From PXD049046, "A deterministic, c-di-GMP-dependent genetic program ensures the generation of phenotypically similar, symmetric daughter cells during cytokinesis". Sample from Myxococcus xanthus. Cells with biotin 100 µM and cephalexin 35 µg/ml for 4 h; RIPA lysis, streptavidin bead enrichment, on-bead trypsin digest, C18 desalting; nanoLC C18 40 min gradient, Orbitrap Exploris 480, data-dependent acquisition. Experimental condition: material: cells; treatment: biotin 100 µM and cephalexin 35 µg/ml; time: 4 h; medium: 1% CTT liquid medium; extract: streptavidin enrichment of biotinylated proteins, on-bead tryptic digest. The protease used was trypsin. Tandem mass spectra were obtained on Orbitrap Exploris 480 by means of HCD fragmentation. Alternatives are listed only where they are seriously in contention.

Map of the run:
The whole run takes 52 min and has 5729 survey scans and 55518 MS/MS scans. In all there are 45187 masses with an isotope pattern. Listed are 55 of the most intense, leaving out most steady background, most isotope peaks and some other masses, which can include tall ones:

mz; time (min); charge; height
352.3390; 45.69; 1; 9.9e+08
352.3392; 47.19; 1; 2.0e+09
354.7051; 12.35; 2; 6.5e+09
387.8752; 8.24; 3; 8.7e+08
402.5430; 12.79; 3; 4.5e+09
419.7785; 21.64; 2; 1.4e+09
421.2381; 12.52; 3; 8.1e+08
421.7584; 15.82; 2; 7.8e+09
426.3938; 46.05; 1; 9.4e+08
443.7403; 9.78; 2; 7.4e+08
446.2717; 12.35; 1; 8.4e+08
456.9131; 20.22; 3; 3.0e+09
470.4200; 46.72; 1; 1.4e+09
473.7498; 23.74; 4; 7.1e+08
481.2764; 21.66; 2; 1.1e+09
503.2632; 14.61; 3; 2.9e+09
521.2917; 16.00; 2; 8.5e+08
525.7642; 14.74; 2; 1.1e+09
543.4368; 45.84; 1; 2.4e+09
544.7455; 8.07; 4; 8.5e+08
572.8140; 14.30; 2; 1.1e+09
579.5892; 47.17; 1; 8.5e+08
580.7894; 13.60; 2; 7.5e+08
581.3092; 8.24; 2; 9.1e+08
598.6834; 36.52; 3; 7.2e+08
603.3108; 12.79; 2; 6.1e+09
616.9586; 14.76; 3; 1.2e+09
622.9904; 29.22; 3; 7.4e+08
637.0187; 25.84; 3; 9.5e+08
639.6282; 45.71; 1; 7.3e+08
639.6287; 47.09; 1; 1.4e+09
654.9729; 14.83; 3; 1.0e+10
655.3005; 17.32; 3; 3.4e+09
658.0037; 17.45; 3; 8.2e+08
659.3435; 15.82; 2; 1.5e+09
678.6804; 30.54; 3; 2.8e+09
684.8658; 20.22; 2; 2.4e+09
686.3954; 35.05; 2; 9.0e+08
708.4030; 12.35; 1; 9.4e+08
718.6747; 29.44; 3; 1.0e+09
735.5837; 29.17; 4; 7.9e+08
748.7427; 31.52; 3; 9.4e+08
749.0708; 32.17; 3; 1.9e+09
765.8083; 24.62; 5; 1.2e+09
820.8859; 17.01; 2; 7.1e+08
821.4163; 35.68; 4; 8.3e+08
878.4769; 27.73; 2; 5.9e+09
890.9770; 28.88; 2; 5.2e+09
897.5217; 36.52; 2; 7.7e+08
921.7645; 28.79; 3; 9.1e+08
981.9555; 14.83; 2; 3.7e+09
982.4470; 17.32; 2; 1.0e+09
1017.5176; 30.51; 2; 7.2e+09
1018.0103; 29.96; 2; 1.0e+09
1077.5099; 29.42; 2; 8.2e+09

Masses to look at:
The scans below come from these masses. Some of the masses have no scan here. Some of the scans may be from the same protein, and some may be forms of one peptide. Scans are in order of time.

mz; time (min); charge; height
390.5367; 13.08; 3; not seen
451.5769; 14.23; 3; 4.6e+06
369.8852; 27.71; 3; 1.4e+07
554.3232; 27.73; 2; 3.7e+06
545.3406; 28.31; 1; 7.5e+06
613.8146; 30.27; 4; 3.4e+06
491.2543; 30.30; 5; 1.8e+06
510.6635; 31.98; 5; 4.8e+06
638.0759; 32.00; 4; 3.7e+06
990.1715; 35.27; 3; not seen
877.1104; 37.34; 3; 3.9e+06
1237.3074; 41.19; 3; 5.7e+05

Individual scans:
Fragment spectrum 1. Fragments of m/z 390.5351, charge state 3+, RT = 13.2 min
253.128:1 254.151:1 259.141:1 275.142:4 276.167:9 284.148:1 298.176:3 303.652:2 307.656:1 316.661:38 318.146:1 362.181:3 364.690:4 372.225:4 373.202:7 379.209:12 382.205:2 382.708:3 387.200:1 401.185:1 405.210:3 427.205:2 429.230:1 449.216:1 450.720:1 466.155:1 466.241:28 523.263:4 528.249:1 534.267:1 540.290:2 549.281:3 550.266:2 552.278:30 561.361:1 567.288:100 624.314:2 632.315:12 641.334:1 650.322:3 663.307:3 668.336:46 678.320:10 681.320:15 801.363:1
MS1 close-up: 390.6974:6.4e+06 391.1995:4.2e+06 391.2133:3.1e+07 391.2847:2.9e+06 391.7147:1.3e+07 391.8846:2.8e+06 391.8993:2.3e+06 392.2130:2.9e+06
Peak annotations: nothing assigned
Best candidate: unassigned

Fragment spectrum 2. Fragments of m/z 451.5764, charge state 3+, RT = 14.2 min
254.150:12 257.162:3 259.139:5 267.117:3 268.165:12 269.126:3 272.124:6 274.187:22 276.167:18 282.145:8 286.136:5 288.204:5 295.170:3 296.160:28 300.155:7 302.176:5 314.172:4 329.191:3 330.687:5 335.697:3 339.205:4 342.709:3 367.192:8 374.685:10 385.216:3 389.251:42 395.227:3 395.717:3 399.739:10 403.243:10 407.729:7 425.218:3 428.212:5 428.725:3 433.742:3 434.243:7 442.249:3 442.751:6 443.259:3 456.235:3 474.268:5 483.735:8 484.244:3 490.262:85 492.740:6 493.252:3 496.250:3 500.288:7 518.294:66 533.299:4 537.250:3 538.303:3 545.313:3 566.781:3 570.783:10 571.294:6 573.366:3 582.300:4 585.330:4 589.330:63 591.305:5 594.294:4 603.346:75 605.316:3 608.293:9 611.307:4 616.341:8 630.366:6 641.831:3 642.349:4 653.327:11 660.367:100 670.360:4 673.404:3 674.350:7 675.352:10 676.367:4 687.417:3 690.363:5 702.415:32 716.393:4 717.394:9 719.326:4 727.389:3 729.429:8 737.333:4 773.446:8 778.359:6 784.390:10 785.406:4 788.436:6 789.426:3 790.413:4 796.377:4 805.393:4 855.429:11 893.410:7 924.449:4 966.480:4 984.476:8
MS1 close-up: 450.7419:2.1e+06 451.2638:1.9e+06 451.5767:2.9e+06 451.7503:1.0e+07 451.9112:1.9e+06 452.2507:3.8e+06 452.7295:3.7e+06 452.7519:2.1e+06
Peak annotations: 428.212 = y9^2+; 483.735 = y10-H2O^2+; 492.740 = y10^2+; 533.299 = y5; 570.783 = y12^2+; 611.307 = y13-H2O^2+; 653.327 = y6-NH3; 670.360 = y6; 784.390 = y8; 855.429 = y9; 966.480 = y10-H2O; 984.476 = y10
Best candidate: LVGVEAGGHGLDTK
P(correct): 90%
Likely co-fragmented peptide: ELAAEITR (2+), giving 276.167 = y2; 314.172 = b3; 389.251 = y3; 518.294 = y4; 589.330 = y5; 660.367 = y6; 773.446 = y7

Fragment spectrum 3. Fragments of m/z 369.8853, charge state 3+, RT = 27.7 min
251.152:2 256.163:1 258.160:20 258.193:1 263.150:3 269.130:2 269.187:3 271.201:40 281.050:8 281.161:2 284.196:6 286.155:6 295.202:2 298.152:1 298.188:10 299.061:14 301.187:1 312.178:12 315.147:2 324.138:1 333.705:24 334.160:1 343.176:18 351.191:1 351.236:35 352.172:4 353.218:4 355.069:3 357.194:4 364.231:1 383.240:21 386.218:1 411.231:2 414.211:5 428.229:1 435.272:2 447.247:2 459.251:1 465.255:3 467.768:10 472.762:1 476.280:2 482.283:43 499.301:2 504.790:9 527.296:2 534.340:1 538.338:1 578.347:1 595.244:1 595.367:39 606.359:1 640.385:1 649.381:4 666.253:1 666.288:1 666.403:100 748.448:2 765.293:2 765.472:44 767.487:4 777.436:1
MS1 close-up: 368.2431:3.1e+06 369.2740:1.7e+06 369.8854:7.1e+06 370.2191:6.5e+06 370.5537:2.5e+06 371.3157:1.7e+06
Peak annotations: 251.152 = internal LH; 258.160 = internal WV-CO; 284.196 = internal VAL; 286.155 = internal WV; 298.188 = y5^2+; 333.705 = y6^2+; 343.176 = b3; 351.191 = y3-H2O; 352.172 = y3-NH3; 357.194 = internal WVA; 364.231 = internal LLH; 383.240 = y7^2+; 414.211 = internal GWVA; 435.272 = internal ALLH; 465.255 = y4-NH3; 467.768 = y8-NH3^2+; 476.280 = y8^2+; 482.283 = y4; 504.790 = y9^2+; 595.367 = y5; 649.381 = y6-NH3; 666.403 = y6; 748.448 = y7-NH3; 765.472 = y7
Best candidate: VGWVALLHGR
P(correct): 98%

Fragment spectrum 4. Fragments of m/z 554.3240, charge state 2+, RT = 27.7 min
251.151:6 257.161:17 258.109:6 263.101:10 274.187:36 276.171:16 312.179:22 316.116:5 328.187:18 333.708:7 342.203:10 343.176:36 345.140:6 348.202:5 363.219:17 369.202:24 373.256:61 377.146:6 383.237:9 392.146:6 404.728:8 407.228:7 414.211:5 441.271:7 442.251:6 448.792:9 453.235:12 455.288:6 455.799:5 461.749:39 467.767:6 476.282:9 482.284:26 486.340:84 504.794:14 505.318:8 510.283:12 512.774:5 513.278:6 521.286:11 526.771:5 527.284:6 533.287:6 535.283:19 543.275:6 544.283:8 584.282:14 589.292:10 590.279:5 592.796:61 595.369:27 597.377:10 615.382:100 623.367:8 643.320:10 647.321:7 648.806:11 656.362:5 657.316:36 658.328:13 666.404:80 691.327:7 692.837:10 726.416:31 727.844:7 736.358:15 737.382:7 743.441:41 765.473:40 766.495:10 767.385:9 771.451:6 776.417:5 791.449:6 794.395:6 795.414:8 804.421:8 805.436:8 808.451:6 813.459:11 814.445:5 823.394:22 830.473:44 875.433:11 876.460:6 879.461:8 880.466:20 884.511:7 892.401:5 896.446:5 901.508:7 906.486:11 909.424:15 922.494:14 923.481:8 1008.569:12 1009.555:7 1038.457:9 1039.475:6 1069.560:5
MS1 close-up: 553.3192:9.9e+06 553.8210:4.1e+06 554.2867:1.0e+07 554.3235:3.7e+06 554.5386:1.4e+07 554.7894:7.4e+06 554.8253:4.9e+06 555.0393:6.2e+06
Same neutral mass as scan 3, in a different charge state and at about the same time. Recurring here: that scan's y4, y5, y6, y6^2+, y7, y7^2+, y8^2+ and y9^2+.
Peak annotations: 333.708 = y6^2+; 343.176 = b3; 369.202 = y3; 383.237 = y7^2+; 442.251 = b4; 467.767 = y8-NH3^2+; 476.282 = y8^2+; 482.284 = y4; 504.794 = y9^2+; 513.278 = b5; 595.369 = y5; 666.404 = y6; 765.473 = y7; 1008.569 = y9
Best candidate: VGWVALLHGR
P(correct): 98%
Likely co-fragmented peptide: KFPHLNANFDEASQELVVR (4+), giving 274.187 = y2; 276.171 = b2; 373.256 = y3; 486.340 = y4; 510.283 = b4; 615.382 = y5; 623.367 = b5; 743.441 = y6; 808.451 = b7; 830.473 = y7; 901.508 = y8; 922.494 = b8; 1069.560 = b9

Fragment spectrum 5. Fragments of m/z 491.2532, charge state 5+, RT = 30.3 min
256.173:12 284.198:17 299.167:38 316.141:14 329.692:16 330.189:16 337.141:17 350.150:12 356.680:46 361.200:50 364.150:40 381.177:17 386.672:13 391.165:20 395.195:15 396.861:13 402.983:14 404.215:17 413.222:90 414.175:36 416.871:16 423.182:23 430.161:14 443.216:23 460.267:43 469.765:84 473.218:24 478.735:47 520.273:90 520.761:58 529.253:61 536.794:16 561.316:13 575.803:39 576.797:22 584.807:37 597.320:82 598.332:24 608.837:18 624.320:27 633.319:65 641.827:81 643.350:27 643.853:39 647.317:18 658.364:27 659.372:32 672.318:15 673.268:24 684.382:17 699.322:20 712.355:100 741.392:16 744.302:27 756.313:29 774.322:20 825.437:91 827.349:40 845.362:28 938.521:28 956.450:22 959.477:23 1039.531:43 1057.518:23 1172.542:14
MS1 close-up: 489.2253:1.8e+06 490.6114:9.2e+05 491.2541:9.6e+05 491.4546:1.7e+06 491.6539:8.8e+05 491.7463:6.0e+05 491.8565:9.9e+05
Peak annotations: 284.198 = b3; 299.167 = y4^2+; 356.680 = y5^2+; 361.200 = y2; 404.215 = y6-H2O^2+; 413.222 = y6^2+; 443.216 = b8^2+; 460.267 = y3; 469.765 = y7^2+; 478.735 = b9^2+; 529.253 = b10^2+; 575.803 = y9-H2O^2+; 576.797 = b11-H2O^2+; 584.807 = y9^2+; 597.320 = y4; 633.319 = y10-NH3^2+; 641.827 = y10^2+; 673.268 = internal PHHDDA; 712.355 = y5; 825.437 = y6; 938.521 = y7; 956.450 = b9; 959.477 = y16-NH3^2+; 1057.518 = b10
Best candidate: LVAPHHDDATLNETLLDHVWR
P(correct): 99%

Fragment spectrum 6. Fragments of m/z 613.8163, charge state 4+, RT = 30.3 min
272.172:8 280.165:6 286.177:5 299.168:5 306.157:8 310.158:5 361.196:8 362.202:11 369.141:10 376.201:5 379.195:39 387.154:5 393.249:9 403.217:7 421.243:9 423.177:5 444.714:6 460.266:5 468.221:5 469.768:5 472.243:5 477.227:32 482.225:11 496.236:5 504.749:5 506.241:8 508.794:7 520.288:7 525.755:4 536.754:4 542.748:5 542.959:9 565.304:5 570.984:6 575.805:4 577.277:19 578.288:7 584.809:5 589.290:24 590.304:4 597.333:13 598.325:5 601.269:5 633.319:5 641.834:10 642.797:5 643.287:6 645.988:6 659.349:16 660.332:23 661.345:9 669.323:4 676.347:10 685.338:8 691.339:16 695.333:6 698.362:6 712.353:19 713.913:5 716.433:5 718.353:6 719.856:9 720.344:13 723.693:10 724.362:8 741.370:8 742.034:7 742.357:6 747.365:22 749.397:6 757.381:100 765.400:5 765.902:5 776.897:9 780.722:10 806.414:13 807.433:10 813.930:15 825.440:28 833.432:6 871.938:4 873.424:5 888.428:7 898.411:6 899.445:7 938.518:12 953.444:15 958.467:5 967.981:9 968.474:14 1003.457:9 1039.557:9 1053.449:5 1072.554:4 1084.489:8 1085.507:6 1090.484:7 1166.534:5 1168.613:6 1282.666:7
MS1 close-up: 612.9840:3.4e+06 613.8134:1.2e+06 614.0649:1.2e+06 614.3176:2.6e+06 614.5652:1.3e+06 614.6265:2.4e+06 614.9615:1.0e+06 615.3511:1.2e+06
The same neutral mass as scan 5, in a different charge state and at about the same time. Shared peaks include scan 5's y4, y4^2+, y5, y6, y7, y7^2+, y9^2+ and y10^2+.
Peak annotations: 286.177 = internal ATL; 299.168 = y4^2+; 306.157 = internal APH; 361.196 = y2; 460.266 = y3; 469.768 = y7^2+; 520.288 = y8^2+; 575.805 = y9-H2O^2+; 584.809 = y9^2+; 597.333 = y4; 633.319 = y10-NH3^2+; 641.834 = y10^2+; 691.339 = y17^3+; 695.333 = y5-NH3; 698.362 = y11^2+; 712.353 = y5; 723.693 = y18^3+; 747.365 = y19^3+; 807.433 = y6-H2O; 825.440 = y6; 899.445 = y15^2+; 938.518 = y7; 967.981 = y16^2+; 1039.557 = y8; 1168.613 = y9; 1282.666 = y10
Best candidate: LVAPHHDDATLNETLLDHVWR
P(correct): 99%

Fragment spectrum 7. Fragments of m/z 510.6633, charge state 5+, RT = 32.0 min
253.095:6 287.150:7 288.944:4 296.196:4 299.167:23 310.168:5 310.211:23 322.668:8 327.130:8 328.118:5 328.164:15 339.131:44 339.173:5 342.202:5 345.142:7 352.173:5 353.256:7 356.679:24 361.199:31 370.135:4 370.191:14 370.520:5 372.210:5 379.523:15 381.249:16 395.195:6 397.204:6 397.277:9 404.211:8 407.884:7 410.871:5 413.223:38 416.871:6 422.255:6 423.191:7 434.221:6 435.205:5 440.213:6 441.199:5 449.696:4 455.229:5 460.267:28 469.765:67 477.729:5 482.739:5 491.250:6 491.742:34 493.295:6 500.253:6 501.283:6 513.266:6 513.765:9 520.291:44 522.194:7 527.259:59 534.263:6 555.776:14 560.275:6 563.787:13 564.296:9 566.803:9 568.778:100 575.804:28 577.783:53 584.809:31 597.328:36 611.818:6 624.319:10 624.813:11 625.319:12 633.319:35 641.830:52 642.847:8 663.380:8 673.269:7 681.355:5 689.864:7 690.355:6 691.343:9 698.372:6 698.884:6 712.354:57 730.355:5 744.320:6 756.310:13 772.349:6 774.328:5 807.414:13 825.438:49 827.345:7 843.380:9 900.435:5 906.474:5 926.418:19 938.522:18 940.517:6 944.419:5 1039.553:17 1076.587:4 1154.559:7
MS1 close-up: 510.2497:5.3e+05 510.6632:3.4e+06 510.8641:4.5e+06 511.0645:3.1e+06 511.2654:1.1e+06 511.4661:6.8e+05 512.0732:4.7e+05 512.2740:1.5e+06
Relative to scan 6, this peptide measures about 97.04 Da heavier. The peaks in common include scan 6's y5, y6, y7, y7^2+, y8^2+, y9^2+, y10^2+ and y11^2+.
Peak annotations: 253.095 = internal HD; 299.167 = y4^2+; 310.211 = b3; 327.130 = internal NET-H2O; 328.164 = b9^3+; 342.202 = internal LLD; 345.142 = internal NET; 353.256 = a4; 356.679 = y5^2+; 361.199 = y2; 381.249 = b4; 404.211 = y6-H2O^2+; 413.223 = y6^2+; 460.267 = y3; 469.765 = y7^2+; 482.739 = b9-H2O^2+; 491.250 = y21^5+; 491.742 = b9^2+; 520.291 = y8^2+; 527.259 = b10^2+; 568.778 = b11-H2O^2+; 575.804 = y9-H2O^2+; 577.783 = b11^2+; 584.809 = y9^2+; 597.328 = y4; 625.319 = b12-H2O^2+; 633.319 = y10-NH3^2+; 641.830 = y10^2+; 673.269 = internal PHHDDA; 689.864 = y11-NH3^2+; 691.343 = b13^2+; 698.372 = y11^2+; 712.354 = y5; 825.438 = y6; 938.522 = y7; 1154.559 = b11
Best candidate: PLVAPHHDDATLNETLLDHVWR
P(correct): 99%

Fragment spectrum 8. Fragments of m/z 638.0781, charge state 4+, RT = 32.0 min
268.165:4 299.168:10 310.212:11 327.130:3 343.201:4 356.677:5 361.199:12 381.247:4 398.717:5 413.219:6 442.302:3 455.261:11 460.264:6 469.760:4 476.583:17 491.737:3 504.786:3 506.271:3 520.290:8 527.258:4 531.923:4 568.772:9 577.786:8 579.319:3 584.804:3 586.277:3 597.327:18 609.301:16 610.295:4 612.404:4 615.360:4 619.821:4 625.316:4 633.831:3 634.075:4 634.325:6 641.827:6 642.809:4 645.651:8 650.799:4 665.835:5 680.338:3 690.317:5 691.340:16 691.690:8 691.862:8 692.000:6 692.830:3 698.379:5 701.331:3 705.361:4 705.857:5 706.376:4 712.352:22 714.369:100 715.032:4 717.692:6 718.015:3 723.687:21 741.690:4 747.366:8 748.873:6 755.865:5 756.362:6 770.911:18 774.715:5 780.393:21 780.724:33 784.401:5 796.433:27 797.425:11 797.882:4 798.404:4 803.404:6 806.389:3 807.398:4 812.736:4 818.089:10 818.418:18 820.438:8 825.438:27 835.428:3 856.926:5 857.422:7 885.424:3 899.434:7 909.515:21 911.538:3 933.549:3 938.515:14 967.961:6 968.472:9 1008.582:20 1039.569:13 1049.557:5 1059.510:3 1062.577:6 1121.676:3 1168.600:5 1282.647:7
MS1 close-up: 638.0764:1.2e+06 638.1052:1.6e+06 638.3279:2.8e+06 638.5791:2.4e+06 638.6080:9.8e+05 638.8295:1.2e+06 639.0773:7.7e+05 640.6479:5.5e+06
The same neutral mass as scan 7, in a different charge state and at about the same time. The peaks in common include scan 7's y6, y6^2+, y7, y7^2+, y8^2+, y9^2+, y10^2+ and y11^2+.
Peak annotations: 268.165 = internal VAP; 299.168 = y4^2+; 310.212 = b3; 356.677 = y5^2+; 361.199 = y2; 381.247 = b4; 413.219 = y6^2+; 460.264 = y3; 469.760 = y7^2+; 491.737 = b9^2+; 520.290 = y8^2+; 527.258 = b10^2+; 568.772 = b11-H2O^2+; 577.786 = b11^2+; 584.804 = y9^2+; 597.327 = y4; 615.360 = b6; 625.316 = b12-H2O^2+; 633.831 = p-NH3^4+; 634.325 = b12^2+; 641.827 = y10^2+; 645.651 = y16^3+; 691.340 = b13^2+; 698.379 = y11^2+; 712.352 = y5; 723.687 = y18^3+; 747.366 = y19^3+; 755.865 = b14^2+; 756.362 = b14^2+ isotope; 780.393 = y20^3+; 780.724 = y20^3+ isotope; 784.401 = y13^2+; 797.882 = b15-NH3^2+; 806.389 = b15^2+; 818.089 = y21^3+; 818.418 = y21^3+ isotope; 825.438 = y6; 899.434 = y15^2+; 938.515 = y7; 967.961 = y16^2+; 968.472 = b18-NH3^2+; 1039.569 = y8; 1168.600 = y9; 1282.647 = y10
Best candidate: PLVAPHHDDATLNETLLDHVWR
P(correct): 99%

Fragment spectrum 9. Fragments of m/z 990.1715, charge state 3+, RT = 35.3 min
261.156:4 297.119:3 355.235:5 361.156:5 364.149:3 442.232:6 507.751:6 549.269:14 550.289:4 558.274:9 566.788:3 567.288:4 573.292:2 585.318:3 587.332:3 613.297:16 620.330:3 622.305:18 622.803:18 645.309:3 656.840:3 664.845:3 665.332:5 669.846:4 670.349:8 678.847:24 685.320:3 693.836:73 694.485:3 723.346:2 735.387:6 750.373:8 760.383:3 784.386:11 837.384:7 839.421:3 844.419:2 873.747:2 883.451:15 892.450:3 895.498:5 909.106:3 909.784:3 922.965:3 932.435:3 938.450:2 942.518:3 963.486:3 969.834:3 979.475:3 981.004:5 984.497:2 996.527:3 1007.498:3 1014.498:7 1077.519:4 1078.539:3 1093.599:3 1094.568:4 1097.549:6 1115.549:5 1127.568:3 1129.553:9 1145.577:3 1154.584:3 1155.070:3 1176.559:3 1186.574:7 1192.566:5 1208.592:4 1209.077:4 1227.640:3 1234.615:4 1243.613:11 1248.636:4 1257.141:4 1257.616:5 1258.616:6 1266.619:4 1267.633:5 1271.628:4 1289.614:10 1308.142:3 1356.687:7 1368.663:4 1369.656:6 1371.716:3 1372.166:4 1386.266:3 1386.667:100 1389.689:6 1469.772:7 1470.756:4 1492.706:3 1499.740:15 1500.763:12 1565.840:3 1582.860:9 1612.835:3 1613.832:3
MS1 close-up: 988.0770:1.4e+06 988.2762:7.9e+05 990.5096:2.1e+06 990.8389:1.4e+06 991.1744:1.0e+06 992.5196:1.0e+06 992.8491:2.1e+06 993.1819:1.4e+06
Peak annotations: 261.156 = y3; 355.235 = internal QLI; 361.156 = internal MTQ; 442.232 = b8^2+; 507.751 = b9^2+; 549.269 = b10-H2O^2+; 558.274 = b10^2+; 613.297 = b11-H2O^2+; 622.305 = b11^2+; 622.803 = b11^2+ isotope; 645.309 = y13^2+; 665.332 = y7; 669.846 = b12-H2O^2+; 678.847 = b12^2+; 685.320 = b6; 693.836 = y14^2+; 735.387 = b13^2+; 750.373 = y15^2+; 784.386 = b7; 883.451 = b8; 892.450 = y9; 984.497 = p-NH3^3+; 1014.498 = b9; 1077.519 = y11; 1097.549 = b10-H2O; 1115.549 = b10; 1192.566 = y12; 1243.613 = b11; 1248.636 = y24-H2O^2+; 1289.614 = y13; 1356.687 = b12; 1368.663 = y14-H2O; 1369.656 = y14-NH3; 1386.667 = y14; 1469.772 = b13; 1499.740 = y15; 1565.840 = b14-NH3; 1582.860 = b14; 1612.835 = y16; 1613.832 = y16 isotope
Best candidate: NPKDTEVVMTQLILPPDANNLDAAFGGK
P(correct): 99%

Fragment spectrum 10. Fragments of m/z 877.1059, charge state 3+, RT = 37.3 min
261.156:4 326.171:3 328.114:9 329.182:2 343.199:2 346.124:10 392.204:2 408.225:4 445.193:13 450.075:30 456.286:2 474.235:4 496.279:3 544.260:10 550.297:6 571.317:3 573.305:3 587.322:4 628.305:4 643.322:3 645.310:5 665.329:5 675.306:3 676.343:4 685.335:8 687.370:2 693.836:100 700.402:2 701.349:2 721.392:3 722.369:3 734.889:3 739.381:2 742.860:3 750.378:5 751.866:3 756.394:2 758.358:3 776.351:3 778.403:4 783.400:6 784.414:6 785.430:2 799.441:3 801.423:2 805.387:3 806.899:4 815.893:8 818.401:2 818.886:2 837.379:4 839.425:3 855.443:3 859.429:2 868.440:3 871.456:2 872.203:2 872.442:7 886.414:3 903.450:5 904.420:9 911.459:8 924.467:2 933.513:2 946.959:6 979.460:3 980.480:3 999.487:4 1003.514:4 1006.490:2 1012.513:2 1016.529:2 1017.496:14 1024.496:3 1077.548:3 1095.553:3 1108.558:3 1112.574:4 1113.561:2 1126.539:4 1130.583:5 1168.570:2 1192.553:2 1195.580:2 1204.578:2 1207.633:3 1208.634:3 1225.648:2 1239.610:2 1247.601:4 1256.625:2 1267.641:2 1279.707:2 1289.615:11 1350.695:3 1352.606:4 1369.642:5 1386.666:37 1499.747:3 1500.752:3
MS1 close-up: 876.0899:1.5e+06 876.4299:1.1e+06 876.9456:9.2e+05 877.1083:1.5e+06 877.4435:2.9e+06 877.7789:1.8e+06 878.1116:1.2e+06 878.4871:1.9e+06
Against scan 9, this peptide measures about 339.20 Da lighter. The peaks in common include that scan's y7, y12, y13, y13^2+, y14, y14^2+, y15 and y15^2+. Shifted by that mass: scan 9's b6 to 346.124 (b3 here), b7 to 445.193 (b4 here), b8 to 544.260 (b5 here), b9 to 675.306 (b6 here), b10 to 776.351 (b7 here).
Peak annotations: 261.156 = y3; 328.114 = b3-H2O; 343.199 = internal TQL; 346.124 = b3; 408.225 = y4; 445.193 = b4; 474.235 = internal MTQL; 544.260 = b5; 550.297 = y6; 645.310 = y13^2+; 665.329 = y7; 675.306 = b6; 685.335 = y14-NH3^2+; 693.836 = y14^2+; 750.378 = y15^2+; 776.351 = b7; 778.403 = y8; 904.420 = b8; 999.487 = b9-H2O; 1006.490 = y10; 1017.496 = b9; 1077.548 = y11; 1112.574 = b10-H2O; 1113.561 = b10-NH3; 1130.583 = b10; 1192.553 = y12; 1225.648 = b11-H2O; 1289.615 = y13; 1369.642 = y14-NH3; 1386.666 = y14; 1499.747 = y15; 1500.752 = y15 isotope
Best candidate: DTEVVMTQLILPPDANNLDAAFGGK
P(correct): 90%

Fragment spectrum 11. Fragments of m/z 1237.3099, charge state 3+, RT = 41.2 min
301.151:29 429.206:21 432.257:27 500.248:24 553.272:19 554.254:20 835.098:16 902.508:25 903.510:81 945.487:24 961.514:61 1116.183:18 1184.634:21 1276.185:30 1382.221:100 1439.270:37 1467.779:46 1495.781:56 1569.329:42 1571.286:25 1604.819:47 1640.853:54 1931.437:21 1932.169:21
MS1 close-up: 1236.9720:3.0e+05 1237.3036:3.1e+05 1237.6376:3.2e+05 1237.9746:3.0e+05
Peak annotations: 301.151 = b3; 429.206 = b4; 432.257 = y4; 500.248 = b5; 553.272 = b6-H2O; 554.254 = b6-NH3; 945.487 = b10; 961.514 = y9; 1276.185 = y26^2+; 1382.221 = y28^2+; 1495.781 = y31^2+; 1569.329 = y32^2+; 1604.819 = y33^2+
Best candidate: TQAQAAFGGLPDAIIAC(cam)VGGGSNAIGVLHPFIGDASVR at M+2
P(correct): 60%
Next best: other (prob. 40%)

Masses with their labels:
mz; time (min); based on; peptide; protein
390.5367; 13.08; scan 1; not assigned; -
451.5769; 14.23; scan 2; LVGVEAGGHGLDTK; trpB
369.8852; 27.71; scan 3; VGWVALLHGR; Thioesterase domain protein (Q1D964)
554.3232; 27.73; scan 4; VGWVALLHGR; Thioesterase domain protein (Q1D964)
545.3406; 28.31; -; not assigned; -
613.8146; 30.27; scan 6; LVAPHHDDATLNETLLDHVWR; Oxidoredutase membrane subunit, NrfD family (Q1CZF8)
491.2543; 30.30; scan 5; LVAPHHDDATLNETLLDHVWR; Oxidoredutase membrane subunit, NrfD family (Q1CZF8)
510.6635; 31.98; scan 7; PLVAPHHDDATLNETLLDHVWR; Oxidoredutase membrane subunit, NrfD family (Q1CZF8)
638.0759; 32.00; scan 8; PLVAPHHDDATLNETLLDHVWR; Oxidoredutase membrane subunit, NrfD family (Q1CZF8)
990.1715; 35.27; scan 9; NPKDTEVVMTQLILPPDANNLDAAFGGK; Thioesterase domain protein (Q1D964)
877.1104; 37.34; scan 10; DTEVVMTQLILPPDANNLDAAFGGK; Thioesterase domain protein (Q1D964)
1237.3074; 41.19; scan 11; TQAQAAFGGLPDAIIAC(cam)VGGGSNAIGVLHPFIGDASVR at M+2 (uncertain); trpB, if the peptide is right

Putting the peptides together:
- Scans 3, 4, 9 and 10: 3 peptides of Thioesterase domain protein (MXAN_2590, Q1D964). These scans cover residues 8-35 and 72-81 of its 172 residues.
- Scans 5, 6, 7 and 8: 2 peptides of Oxidoredutase membrane subunit, NrfD family (MXAN_6080, Q1CZF8). These scans cover residues 17-38 of its 479 residues.